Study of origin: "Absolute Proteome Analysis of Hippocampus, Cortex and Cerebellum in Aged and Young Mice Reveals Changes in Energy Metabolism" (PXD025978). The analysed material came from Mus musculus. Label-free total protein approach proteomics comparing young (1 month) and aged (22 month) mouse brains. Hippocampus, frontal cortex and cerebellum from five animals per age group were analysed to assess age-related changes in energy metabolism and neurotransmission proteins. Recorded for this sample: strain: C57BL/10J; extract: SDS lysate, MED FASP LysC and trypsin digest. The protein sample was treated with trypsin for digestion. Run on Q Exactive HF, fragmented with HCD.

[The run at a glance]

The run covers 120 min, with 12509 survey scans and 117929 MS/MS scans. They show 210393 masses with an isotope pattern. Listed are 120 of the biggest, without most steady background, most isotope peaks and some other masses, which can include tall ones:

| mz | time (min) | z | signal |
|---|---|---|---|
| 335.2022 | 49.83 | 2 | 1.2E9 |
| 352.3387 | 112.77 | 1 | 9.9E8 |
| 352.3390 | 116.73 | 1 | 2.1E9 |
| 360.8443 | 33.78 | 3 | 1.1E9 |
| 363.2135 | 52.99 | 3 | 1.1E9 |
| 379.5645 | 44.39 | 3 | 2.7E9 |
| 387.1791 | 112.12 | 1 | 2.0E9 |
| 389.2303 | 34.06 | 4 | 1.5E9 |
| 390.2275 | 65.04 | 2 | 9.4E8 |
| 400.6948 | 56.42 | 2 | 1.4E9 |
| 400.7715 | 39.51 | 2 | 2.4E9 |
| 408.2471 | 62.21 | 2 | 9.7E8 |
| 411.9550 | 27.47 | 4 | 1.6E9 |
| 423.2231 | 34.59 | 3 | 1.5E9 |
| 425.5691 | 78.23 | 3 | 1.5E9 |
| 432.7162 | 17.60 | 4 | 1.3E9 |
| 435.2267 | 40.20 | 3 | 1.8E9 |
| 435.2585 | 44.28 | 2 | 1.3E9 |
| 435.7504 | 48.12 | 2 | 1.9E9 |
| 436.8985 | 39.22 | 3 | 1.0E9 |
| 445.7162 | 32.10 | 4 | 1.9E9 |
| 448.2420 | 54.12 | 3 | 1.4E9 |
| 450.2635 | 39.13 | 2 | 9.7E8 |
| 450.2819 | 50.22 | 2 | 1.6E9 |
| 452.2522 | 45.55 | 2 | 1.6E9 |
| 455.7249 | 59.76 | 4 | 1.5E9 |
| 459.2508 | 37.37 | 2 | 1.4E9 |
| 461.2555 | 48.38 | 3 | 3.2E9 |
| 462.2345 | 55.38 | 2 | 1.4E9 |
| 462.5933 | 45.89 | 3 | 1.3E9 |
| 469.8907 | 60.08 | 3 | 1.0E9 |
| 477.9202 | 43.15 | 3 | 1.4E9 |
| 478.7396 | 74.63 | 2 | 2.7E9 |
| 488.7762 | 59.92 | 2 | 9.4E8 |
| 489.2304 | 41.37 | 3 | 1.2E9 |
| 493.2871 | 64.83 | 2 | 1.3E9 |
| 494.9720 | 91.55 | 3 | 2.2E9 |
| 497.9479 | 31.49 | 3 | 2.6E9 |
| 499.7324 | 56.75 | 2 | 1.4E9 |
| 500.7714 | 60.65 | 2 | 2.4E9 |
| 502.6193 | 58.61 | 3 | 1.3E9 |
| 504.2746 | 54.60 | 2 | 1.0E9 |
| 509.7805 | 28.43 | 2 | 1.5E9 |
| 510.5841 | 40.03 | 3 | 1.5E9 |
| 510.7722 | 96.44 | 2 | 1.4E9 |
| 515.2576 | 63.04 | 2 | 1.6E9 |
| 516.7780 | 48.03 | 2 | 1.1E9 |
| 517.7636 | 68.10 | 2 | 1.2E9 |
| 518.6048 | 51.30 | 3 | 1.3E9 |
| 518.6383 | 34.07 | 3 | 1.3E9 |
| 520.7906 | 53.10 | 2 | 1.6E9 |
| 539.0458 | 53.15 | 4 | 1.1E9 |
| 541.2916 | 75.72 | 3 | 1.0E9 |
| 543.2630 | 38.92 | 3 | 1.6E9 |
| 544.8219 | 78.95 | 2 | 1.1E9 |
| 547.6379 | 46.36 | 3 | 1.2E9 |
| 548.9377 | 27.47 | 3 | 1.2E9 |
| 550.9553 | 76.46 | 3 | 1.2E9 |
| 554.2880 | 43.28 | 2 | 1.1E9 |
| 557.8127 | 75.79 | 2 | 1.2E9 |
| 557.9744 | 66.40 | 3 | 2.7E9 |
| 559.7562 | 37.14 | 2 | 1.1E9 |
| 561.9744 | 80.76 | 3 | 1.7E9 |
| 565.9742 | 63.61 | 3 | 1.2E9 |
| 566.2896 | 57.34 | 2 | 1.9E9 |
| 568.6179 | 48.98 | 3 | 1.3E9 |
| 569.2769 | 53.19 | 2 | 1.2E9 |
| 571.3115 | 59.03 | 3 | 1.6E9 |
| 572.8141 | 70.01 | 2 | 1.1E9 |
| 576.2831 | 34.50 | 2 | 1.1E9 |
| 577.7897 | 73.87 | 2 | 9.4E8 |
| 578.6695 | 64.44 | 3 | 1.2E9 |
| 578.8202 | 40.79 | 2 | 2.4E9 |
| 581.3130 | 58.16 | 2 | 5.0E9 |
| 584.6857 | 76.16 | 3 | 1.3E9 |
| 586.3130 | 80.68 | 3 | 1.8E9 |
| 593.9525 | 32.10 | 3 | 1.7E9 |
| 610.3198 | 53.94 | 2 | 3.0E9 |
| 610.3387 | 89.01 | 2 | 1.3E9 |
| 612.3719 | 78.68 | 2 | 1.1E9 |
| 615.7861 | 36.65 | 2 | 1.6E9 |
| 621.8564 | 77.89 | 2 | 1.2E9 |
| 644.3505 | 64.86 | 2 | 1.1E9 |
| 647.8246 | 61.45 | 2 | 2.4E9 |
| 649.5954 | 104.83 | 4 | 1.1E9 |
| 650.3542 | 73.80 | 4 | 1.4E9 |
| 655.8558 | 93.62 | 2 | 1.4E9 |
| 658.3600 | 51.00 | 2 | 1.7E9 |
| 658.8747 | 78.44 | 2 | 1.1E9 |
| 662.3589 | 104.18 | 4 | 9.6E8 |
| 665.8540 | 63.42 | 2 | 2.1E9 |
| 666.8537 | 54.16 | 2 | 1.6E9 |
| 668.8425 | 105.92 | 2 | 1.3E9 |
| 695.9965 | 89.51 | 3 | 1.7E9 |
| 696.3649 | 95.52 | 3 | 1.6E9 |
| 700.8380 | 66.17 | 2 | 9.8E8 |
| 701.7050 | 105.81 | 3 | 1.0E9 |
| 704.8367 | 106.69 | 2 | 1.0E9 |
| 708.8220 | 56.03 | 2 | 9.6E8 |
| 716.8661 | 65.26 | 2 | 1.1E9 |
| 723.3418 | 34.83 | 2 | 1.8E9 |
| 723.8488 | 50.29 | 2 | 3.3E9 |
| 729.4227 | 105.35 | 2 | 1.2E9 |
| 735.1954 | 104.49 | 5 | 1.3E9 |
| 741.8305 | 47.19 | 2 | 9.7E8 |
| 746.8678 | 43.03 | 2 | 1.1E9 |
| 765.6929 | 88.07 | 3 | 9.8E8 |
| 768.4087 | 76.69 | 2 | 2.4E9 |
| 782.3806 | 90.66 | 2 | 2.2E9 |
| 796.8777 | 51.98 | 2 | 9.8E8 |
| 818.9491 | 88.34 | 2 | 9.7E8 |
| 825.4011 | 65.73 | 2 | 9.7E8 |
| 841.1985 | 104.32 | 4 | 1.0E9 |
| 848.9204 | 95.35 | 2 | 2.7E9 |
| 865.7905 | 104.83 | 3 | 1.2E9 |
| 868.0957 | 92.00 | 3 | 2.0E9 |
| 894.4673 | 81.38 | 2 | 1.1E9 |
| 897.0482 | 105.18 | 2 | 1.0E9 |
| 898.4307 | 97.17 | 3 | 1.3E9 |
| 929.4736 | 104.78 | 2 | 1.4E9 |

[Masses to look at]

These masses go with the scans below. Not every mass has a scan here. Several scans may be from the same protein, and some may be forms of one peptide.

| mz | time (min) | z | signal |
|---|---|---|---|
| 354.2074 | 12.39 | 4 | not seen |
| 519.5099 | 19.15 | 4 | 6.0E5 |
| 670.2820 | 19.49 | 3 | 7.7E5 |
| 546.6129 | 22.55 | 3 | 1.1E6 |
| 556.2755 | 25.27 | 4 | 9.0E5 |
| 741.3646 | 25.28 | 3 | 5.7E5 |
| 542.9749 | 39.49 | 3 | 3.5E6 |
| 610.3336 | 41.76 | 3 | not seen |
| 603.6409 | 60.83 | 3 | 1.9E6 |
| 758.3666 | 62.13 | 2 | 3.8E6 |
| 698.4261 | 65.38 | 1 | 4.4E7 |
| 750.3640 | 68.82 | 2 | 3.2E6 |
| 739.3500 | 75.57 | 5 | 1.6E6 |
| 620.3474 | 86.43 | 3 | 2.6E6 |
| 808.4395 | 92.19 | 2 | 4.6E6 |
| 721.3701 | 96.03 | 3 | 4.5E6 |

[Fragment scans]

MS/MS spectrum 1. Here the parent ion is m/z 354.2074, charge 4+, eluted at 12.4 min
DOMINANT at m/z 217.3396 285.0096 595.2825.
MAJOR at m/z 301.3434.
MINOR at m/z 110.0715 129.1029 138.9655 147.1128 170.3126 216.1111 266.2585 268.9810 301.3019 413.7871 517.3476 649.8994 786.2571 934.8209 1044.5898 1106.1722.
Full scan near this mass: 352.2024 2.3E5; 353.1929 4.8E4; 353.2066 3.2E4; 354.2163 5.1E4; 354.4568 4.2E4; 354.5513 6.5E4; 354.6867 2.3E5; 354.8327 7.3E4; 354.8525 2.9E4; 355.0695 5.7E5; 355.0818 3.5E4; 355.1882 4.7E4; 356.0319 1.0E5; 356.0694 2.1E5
Top hit: not identified

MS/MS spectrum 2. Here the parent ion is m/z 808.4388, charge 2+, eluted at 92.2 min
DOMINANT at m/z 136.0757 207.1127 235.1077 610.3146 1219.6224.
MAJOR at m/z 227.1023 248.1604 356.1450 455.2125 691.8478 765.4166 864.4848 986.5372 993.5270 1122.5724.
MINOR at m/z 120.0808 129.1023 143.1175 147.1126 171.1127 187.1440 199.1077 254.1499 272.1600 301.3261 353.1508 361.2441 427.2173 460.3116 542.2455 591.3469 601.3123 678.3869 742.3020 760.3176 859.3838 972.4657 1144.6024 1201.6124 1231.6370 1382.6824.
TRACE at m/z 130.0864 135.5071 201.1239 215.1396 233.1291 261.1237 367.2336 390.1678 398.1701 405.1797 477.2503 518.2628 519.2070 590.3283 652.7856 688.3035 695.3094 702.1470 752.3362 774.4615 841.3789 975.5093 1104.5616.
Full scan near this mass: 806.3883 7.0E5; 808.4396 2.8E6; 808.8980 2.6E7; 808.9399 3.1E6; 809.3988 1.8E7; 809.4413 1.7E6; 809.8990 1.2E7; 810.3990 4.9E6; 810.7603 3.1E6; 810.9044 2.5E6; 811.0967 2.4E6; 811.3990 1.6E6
Top hit: AVTISGTPDAIIQCVK
Est. probability: 90%
Other contenders: none found
Protein: Poly(rC)-binding protein 3 (Pcbp3, P57722)
Explained peaks: 147.1126 is y1; 477.2503 is y4; 590.3283 is y5; 774.4615 is y7; 986.5372 is y9; 1144.6024 is y11; 1231.6370 is y12; 171.1127 is b2; 272.1600 is b3; 129.1023 is y1-H2O; 130.0864 is y1-NH3; 254.1499 is b3-H2O; 367.2336 is b4-H2O; 143.1175 is a2
Another precursor seems to contribute: SFYPEEVSSMVLTK, 2+, precursor 808.89. Ions: 235.1077 is b2; 248.1604 is y2; 361.2441 is y3; 398.1701 is b3; 460.3116 is y4; 678.3869 is y6; 765.4166 is y7; 864.4848 is y8; 993.5270 is y9; 1122.5724 is y10; 1219.6224 is y11; 1382.6824 is y12

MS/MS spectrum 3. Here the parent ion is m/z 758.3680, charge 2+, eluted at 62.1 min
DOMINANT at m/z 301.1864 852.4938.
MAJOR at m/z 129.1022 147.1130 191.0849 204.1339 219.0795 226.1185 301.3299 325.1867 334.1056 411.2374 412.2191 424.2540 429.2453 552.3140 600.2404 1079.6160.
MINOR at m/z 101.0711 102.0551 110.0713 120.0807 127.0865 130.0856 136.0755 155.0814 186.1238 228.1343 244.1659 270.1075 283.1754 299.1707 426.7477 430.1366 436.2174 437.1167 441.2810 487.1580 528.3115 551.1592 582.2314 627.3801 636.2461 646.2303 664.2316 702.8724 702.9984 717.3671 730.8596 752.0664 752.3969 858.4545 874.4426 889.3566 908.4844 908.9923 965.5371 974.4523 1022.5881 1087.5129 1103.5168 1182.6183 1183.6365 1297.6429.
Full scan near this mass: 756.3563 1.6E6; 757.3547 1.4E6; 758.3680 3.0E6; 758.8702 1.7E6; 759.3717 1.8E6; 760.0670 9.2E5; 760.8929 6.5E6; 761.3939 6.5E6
Top hit: M[Oxidation]ADCGGLPQVVQPGK
Est. probability: 99%
Other contenders: none found
Protein: Protein NDRG3 (Ndrg3, Q9QYF9)
Explained peaks: 147.1130 is y1; 204.1339 is y2; 301.1864 is y3; 429.2453 is y4; 528.3115 is y5; 627.3801 is y6; 852.4938 is y8; 426.7477 is y8++; 1022.5881 is y10; 1079.6160 is y11; 1182.6183 is y12; 1297.6429 is y13; 219.0795 is b2; 334.1056 is b3; 437.1167 is b4; 551.1592 is b6; 664.2316 is b7; 889.3566 is b9; 129.1022 is y1-H2O; 130.0856 is y1-NH3; 186.1238 is y2-H2O; 283.1754 is y3-H2O; 411.2374 is y4-H2O; 412.2191 is y4-NH3; 155.0814 is b2-CH4SO; 270.1075 is b3-CH4SO; 430.1366 is b5-CH4SO; 487.1580 is b6-CH4SO; 600.2404 is b7-CH4SO; 646.2303 is b7-H2O; 191.0849 is a2; 636.2461 is a7; 226.1185 is internal PQ; 228.1343 is internal QV; 325.1867 is internal PQV; 424.2540 is internal PQVV; 552.3140 is internal PQVVQ; 101.0711 is imm(Q)

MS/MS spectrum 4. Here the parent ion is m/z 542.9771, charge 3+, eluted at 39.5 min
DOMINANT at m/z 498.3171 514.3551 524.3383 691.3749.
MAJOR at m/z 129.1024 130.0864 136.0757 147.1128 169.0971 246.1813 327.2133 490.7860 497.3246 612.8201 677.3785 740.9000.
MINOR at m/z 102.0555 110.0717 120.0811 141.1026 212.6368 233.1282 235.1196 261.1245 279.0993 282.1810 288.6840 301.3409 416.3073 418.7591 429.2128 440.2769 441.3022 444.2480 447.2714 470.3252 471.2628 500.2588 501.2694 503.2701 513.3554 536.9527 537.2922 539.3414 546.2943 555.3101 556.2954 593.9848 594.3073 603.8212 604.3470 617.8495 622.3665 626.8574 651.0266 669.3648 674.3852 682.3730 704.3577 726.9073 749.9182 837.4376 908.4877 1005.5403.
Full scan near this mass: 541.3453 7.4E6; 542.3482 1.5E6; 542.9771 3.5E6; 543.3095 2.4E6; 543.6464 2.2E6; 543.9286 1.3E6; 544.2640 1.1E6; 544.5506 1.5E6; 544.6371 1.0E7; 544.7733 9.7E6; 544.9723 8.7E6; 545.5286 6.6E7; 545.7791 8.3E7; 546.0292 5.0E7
Top hit: SRTTLPERPLTEVK
Est. probability: 90%
Other contenders: none found
Protein: Serine/threonine-protein phosphatase 1 regulatory subunit 10 (Ppp1r10, Q80W00)
Explained peaks: 147.1128 is y1; 246.1813 is y2; 471.2628 is b8++; 626.8574 is b11++; 691.3749 is b12++; 129.1024 is y1-H2O; 130.0864 is y1-NH3; 429.2128 is b4-NH3; 617.8495 is b11-H2O++; 682.3730 is b12-H2O++; 102.0555 is imm(E)

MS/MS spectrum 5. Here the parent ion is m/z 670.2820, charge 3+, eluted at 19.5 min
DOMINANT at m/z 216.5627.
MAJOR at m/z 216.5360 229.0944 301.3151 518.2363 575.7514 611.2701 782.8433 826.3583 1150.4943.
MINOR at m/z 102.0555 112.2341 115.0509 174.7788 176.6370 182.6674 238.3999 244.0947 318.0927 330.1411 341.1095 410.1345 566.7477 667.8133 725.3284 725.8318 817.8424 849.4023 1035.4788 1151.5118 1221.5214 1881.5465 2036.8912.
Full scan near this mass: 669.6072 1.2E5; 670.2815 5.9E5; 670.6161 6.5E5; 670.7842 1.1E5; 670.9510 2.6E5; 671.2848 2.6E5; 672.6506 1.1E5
Top hit: GGNESDDLAN[Deamidated]GETGGDRSEK
Est. probability: 99%
Other contenders: none found
Protein: Transport and Golgi organization protein 1 homolog (Mia3, Q8BI84)
Explained peaks: 849.4023 is y8; 1035.4788 is y10; 518.2363 is y10++; 1150.4943 is y11; 575.7514 is y11++; 1221.5214 is y12; 611.2701 is y12++; 667.8133 is y13++; 725.3284 is y14++; 782.8433 is y15++; 826.3583 is y16++; 115.0509 is b2; 229.0944 is b3; 566.7477 is y11-H2O++; 817.8424 is y16-NH3++; 341.1095 is b4-NH3; 244.0947 is internal NE; 318.0927 is internal SDD; 102.0555 is imm(E); 725.8318 is y14++ 13C

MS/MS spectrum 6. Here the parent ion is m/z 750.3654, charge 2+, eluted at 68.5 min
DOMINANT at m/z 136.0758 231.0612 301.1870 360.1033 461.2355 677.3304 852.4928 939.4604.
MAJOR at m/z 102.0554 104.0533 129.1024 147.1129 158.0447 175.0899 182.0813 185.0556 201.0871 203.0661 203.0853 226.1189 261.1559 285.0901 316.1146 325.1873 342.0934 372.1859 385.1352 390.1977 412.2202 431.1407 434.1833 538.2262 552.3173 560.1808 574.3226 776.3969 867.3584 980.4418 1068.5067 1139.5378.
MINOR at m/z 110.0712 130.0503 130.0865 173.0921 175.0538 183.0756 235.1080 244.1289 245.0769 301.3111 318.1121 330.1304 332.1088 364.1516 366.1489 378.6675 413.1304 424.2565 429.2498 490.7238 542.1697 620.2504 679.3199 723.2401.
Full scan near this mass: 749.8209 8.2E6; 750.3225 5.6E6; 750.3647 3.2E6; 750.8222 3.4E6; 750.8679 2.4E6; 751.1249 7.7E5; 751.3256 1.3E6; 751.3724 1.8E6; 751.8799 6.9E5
Against scan 3, the neutral mass is about 16.01 Da lighter. Recurring here: that scan's y1, y3, y4 and y8.
Top hit: MADCGGLPQVVQPGK
Est. probability: 90%
Other contenders: none found
Protein: Protein NDRG3 (Ndrg3, Q9QYF9)
Explained peaks: 147.1129 is y1; 301.1870 is y3; 429.2498 is y4; 852.4928 is y8; 203.0853 is b2; 318.1121 is b3; 129.1024 is y1-H2O; 130.0865 is y1-NH3; 412.2202 is y4-NH3; 175.0899 is a2; 104.0533 is imm(M)

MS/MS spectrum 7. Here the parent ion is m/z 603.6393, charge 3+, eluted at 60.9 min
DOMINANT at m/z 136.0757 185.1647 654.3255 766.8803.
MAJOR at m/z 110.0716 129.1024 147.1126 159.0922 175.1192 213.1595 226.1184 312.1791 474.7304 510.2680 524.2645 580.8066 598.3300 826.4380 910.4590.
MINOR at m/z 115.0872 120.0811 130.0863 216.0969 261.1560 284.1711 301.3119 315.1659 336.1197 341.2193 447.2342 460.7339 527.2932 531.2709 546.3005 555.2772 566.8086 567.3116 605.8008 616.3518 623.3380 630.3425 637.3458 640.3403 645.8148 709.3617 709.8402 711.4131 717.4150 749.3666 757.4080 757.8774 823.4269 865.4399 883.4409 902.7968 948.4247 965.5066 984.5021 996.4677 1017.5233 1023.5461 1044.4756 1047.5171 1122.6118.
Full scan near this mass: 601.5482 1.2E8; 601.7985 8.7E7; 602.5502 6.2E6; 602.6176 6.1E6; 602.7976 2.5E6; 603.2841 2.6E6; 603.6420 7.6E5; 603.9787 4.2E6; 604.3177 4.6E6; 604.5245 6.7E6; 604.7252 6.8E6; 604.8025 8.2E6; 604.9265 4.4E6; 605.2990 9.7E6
Top hit: unidentified

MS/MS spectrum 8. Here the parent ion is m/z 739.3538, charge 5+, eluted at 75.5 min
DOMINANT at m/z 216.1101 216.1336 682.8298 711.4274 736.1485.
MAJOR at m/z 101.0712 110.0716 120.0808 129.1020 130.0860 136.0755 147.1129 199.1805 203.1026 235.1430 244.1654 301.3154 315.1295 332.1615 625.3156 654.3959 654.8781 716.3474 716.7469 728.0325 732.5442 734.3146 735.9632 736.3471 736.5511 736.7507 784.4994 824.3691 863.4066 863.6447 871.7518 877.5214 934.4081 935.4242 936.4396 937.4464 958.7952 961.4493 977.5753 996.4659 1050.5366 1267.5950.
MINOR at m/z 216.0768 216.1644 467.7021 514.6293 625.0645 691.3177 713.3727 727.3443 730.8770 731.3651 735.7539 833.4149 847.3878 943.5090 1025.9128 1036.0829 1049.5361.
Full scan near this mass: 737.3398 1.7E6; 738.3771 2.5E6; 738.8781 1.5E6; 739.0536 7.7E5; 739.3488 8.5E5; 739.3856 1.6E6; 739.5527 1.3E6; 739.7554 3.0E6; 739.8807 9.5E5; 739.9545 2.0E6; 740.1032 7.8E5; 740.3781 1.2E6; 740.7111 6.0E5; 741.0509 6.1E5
Top hit: N[Deamidated]GTRNFQDFDCQEHDIETPHGMVHVTIRGLPK
Est. probability: 70%
Other contenders: NGTRN[Deamidated]FQDFDCQEHDIETPHGMVHVTIRGLPK (10%)
Localization is not certain.
Protein: Protein NDRG3 (Ndrg3, Q9QYF9)
Explained peaks, assuming the first: 147.1129 is y1; 244.1654 is y2; 784.4994 is y7; 514.6293 is y14+++; 958.7952 is y25+++; 716.3474 is y31^5; 691.3177 is b6; 934.4081 is b8; 467.7021 is b8++; 1025.9128 is b17++; 129.1020 is y1-H2O; 130.0860 is y1-NH3; 735.7539 is precursor-H2O^5; 101.0712 is imm(Q); 110.0716 is imm(H); 120.0808 is imm(F)

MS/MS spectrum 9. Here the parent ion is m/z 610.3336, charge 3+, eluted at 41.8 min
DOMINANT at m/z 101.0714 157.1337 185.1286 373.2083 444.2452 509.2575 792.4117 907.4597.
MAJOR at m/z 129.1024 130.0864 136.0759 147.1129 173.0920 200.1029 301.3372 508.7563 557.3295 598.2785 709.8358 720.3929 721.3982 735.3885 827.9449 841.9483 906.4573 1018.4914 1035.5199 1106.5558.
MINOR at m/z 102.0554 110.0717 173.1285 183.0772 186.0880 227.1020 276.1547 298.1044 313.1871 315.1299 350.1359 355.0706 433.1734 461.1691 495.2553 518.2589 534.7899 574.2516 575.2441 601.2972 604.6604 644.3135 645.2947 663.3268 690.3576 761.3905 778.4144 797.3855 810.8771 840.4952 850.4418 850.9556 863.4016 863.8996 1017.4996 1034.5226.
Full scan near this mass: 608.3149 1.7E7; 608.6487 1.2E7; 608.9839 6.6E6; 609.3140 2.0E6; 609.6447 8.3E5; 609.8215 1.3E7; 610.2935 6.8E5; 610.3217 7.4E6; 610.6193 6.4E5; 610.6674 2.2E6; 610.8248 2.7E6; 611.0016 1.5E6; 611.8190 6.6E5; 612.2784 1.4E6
Top hit: SLRLQLESEREQNVK
Est. probability: 90%
Other contenders: none found
Protein: Transport and Golgi organization protein 1 homolog (Mia3, Q8BI84)
Explained peaks: 147.1129 is y1; 495.2553 is y8++; 840.4952 is b7; 735.3885 is b12++; 792.4117 is b13++; 841.9483 is b14++; 129.1024 is y1-H2O; 130.0864 is y1-NH3; 173.1285 is a2; 604.6604 is precursor-NH3+++; 101.0714 is imm(Q); 102.0554 is imm(E)

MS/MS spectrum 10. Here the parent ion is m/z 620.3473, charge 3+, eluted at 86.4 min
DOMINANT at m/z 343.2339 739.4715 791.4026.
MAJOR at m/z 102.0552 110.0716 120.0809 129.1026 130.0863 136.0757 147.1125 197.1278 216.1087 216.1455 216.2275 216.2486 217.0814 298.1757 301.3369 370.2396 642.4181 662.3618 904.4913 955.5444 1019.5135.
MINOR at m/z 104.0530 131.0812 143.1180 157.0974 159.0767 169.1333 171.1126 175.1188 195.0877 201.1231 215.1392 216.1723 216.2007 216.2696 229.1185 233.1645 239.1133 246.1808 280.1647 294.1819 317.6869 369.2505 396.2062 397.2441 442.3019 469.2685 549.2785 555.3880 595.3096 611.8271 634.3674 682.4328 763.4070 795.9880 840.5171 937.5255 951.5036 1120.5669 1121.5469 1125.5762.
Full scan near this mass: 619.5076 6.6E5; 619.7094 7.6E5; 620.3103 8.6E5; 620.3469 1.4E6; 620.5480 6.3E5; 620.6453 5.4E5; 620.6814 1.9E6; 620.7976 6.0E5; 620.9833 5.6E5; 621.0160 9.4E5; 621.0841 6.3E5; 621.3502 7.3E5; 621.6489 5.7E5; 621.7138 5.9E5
Top hit: FRSTGLELDTPSLVPVK
Est. probability: 99%
Other contenders: none found
Protein: Serine/threonine-protein phosphatase 1 regulatory subunit 10 (Ppp1r10, Q80W00)
Explained peaks: 147.1125 is y1; 246.1808 is y2; 343.2339 is y3; 442.3019 is y4; 555.3880 is y5; 642.4181 is y6; 739.4715 is y7; 370.2396 is y7++; 840.5171 is y8; 955.5444 is y9; 549.2785 is b5; 662.3618 is b6; 791.4026 is b7; 396.2062 is b7++; 904.4913 is b8; 1019.5135 is b9; 1120.5669 is b10; 129.1026 is y1-H2O; 130.0863 is y1-NH3; 469.2685 is y9-H2O++; 634.3674 is a6; 763.4070 is a7; 131.0812 is internal TG-CO; 143.1180 is internal GL-CO; 159.0767 is internal TG; 169.1333 is internal VP-CO; 171.1126 is internal GL; 197.1278 is internal VP; 201.1231 is internal SL; 217.0814 is internal DT; 229.1185 is internal LD; 280.1647 is internal PSL-H2O; 298.1757 is internal PSL; 397.2441 is internal PSLV; 102.0552 is imm(E); 120.0809 is imm(F)

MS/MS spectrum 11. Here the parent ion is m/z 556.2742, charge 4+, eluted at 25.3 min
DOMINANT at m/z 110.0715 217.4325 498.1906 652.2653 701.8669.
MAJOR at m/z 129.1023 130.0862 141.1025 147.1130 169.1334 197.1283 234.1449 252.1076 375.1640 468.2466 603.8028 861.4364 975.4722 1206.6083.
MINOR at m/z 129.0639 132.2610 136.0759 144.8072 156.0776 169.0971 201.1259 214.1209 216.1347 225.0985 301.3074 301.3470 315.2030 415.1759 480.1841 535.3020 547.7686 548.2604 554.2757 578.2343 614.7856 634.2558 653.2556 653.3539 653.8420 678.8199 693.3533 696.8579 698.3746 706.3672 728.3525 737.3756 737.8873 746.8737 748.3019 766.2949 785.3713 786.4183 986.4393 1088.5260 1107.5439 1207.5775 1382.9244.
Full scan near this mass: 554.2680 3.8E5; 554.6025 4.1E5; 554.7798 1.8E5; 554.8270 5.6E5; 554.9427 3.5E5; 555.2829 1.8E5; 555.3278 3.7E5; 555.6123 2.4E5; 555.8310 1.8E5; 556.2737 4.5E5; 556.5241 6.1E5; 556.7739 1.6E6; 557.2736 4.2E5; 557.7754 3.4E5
Top hit: HSASDPGPAPVVNSSSRSSSPAK
Est. probability: 90%
Other contenders: none found
Protein: Transport and Golgi organization protein 1 homolog (Mia3, Q8BI84)
Explained peaks: 147.1130 is y1; 315.2030 is y3; 1107.5439 is y11; 554.2757 is y11++; 1206.6083 is y12; 603.8028 is y12++; 653.3539 is y13++; 701.8669 is y14++; 468.2466 is y14+++; 737.3756 is y15++; 225.0985 is b2; 498.1906 is b5; 652.2653 is b7; 375.1640 is b8++; 129.1023 is y1-H2O; 130.0862 is y1-NH3; 201.1259 is y2-NH3; 975.4722 is y10-H2O; 693.3533 is y14-NH3++; 480.1841 is b5-H2O; 634.2558 is b7-H2O; 141.1025 is internal PA-CO; 169.0971 is internal PA; 169.1334 is internal PV-CO; 197.1283 is internal PV; 110.0715 is imm(H)
Another precursor seems to contribute: HNYYTSISK, 2+, precursor 556.77. Ions: 234.1449 is y2; 252.1076 is b2; 415.1759 is b3; 578.2343 is b4; 698.3746 is y6; 861.4364 is y7

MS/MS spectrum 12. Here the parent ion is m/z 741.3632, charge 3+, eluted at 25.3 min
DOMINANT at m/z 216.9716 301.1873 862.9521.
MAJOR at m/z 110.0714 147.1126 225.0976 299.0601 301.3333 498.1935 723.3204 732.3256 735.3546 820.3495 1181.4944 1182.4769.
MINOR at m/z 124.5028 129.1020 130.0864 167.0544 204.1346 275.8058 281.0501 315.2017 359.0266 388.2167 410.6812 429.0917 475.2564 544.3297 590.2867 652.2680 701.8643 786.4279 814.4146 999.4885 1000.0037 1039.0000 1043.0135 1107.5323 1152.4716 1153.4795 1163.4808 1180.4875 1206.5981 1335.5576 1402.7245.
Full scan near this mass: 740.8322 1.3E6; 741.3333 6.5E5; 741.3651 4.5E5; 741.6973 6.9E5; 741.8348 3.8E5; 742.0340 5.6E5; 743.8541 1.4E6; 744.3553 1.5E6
The same neutral mass as scan 11, in a different charge state and at about the same time. Recurring here: that scan's b2, b5, b7, y1, y3, y11, y12 and y14++.
Top hit: HSASDPGPAPVVNSSSRSSSPAK
Est. probability: 90%
Other contenders: none found
Protein: Transport and Golgi organization protein 1 homolog (Mia3, Q8BI84)
Explained peaks: 147.1126 is y1; 315.2017 is y3; 1107.5323 is y11; 1206.5981 is y12; 1402.7245 is y14; 701.8643 is y14++; 814.4146 is y17++; 862.9521 is y18++; 999.4885 is y21++; 1043.0135 is y22++; 225.0976 is b2; 498.1935 is b5; 652.2680 is b7; 820.3495 is b9; 410.6812 is b9++; 129.1020 is y1-H2O; 130.0864 is y1-NH3; 735.3546 is precursor-H2O+++; 110.0714 is imm(H)

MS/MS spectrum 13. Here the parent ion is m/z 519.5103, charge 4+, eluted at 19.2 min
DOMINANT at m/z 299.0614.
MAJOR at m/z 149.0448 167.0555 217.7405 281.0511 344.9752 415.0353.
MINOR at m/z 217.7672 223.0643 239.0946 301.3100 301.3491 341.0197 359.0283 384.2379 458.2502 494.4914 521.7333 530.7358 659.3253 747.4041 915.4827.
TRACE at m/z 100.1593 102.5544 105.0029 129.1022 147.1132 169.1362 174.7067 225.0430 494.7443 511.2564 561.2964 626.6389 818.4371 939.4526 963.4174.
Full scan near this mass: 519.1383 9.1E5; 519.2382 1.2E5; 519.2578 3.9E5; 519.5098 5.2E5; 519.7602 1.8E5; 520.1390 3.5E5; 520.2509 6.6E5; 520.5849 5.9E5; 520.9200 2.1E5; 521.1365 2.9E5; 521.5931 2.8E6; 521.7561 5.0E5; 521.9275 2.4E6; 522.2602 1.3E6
Top hit: VPGSESRTGNSSPASVEREK at M+1
Est. probability: 90%
Other contenders: none found
Protein: Transport and Golgi organization protein 1 homolog (Mia3, Q8BI84)
Explained peaks: 147.1132 is y1; 561.2964 is y4; 747.4041 is y6; 818.4371 is y7; 915.4827 is y8; 458.2502 is y8++; 939.4526 is y18++; 626.6389 is y18+++; 494.4914 is y19++++; 129.1022 is y1-H2O; 169.1362 is a2; 494.7443 is y19++++ 13C

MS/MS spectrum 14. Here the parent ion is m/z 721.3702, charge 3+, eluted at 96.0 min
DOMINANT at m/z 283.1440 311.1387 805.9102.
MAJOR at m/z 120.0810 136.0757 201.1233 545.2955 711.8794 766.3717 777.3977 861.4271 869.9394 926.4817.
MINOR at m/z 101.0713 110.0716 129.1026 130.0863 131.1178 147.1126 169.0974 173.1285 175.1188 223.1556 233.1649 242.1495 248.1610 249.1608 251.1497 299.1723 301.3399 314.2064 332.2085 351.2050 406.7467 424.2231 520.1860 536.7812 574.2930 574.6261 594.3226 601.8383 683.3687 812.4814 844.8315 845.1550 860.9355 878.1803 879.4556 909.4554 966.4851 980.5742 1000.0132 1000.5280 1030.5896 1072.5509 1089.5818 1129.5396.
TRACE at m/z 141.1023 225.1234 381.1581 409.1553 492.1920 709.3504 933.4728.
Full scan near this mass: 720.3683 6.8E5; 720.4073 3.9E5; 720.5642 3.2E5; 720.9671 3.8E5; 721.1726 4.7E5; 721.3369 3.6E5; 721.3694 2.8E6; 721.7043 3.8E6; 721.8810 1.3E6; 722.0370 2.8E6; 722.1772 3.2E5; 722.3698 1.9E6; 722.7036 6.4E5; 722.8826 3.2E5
Top hit: YFLQGMGYIPSASMTRLAR
Est. probability: 99%
Other contenders: none found
Protein: Protein NDRG3 (Ndrg3, Q9QYF9)
Explained peaks: 175.1188 is y1; 1089.5818 is y10; 545.2955 is y10++; 601.8383 is y11++; 683.3687 is y12++; 711.8794 is y13++; 777.3977 is y14++; 805.9102 is y15++; 869.9394 is y16++; 926.4817 is y17++; 1000.0132 is y18++; 311.1387 is b2; 424.2231 is b3; 1072.5509 is y10-NH3; 536.7812 is y10-NH3++; 860.9355 is y16-H2O++; 861.4271 is y16-NH3++; 283.1440 is a2; 242.1495 is internal LQ; 299.1723 is internal LQG; 409.1553 is internal GMGY; 101.0713 is imm(Q); 120.0810 is imm(F); 136.0757 is imm(Y)

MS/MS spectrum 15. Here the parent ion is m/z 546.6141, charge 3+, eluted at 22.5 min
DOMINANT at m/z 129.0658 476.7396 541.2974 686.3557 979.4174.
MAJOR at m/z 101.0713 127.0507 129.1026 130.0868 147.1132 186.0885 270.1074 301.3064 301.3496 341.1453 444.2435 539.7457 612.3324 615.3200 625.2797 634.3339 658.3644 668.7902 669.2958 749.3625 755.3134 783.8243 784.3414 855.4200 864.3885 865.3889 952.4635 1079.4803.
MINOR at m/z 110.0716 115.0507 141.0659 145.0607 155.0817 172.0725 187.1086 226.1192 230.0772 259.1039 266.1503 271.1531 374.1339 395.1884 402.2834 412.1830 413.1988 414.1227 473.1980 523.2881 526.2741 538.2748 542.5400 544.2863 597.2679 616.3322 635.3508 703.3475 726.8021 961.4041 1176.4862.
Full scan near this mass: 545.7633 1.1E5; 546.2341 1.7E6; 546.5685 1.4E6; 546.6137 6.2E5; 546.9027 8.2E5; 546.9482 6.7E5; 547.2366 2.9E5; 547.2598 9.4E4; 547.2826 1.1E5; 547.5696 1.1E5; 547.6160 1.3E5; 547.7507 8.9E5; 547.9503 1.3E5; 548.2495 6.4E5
Top hit: RQSATAAPGDAAPPAEK
Est. probability: 99%
Other contenders: none found
Protein: Serine/threonine-protein phosphatase 1 regulatory subunit 10 (Ppp1r10, Q80W00)
Explained peaks: 147.1132 is y1; 444.2435 is y4; 541.2974 is y5; 271.1531 is y5++; 612.3324 is y6; 855.4200 is y9; 952.4635 is y10; 476.7396 is y10++; 544.2863 is b5; 615.3200 is b6; 686.3557 is b7; 129.1026 is y1-H2O; 130.0868 is y1-NH3; 523.2881 is y5-H2O; 526.2741 is b5-H2O; 658.3644 is a7; 226.1192 is internal APG; 266.1503 is internal APP; 270.1074 is internal PGD; 341.1453 is internal APGD; 412.1830 is internal PGDAA; 101.0713 is imm(Q)

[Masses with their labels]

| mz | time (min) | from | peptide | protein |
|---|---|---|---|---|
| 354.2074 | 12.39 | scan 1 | unknown | - |
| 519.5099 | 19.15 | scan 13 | VPGSESRTGNSSPASVEREK at M+1 | Mia3 |
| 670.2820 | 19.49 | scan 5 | GGNESDDLAN[Deamidated]GETGGDRSEK | Mia3 |
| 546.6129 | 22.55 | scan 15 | RQSATAAPGDAAPPAEK | Ppp1r10 |
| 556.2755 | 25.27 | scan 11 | HSASDPGPAPVVNSSSRSSSPAK | Mia3 |
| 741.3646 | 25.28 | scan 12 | HSASDPGPAPVVNSSSRSSSPAK | Mia3 |
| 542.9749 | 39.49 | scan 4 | SRTTLPERPLTEVK | Ppp1r10 |
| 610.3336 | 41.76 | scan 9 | SLRLQLESEREQNVK | Mia3 |
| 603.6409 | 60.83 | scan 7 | unknown | - |
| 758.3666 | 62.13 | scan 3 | M[Oxidation]ADCGGLPQVVQPGK | Ndrg3 |
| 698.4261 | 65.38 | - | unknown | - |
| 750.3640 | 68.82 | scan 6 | MADCGGLPQVVQPGK | Ndrg3 |
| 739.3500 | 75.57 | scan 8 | N[Deamidated]GTRNFQDFDCQEHDIETPHGMVHVTIRGLPK (site uncertain) | Ndrg3 |
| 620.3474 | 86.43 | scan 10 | FRSTGLELDTPSLVPVK | Ppp1r10 |
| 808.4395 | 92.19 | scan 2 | AVTISGTPDAIIQCVK | Pcbp3 |
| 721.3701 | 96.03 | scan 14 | YFLQGMGYIPSASMTRLAR | Ndrg3 |

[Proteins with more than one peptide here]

- Scans 3, 6, 8 and 14: 3 peptides of Protein NDRG3 (Ndrg3, Q9QYF9). These scans cover residues 20-51, 287-301 and 308-326 of its 375 residues.
- Scans 4, 10 and 15: 3 peptides of Serine/threonine-protein phosphatase 1 regulatory subunit 10 (Ppp1r10, Q80W00). These scans cover residues 166-179, 208-224 and 245-261 of its 888 residues.
- Scans 5, 9, 11, 12 and 13: 4 peptides of Transport and Golgi organization protein 1 homolog (Mia3, Q8BI84). These scans cover residues 243-262, 1312-1326, 1454-1473 and 1751-1773 of its 1930 residues.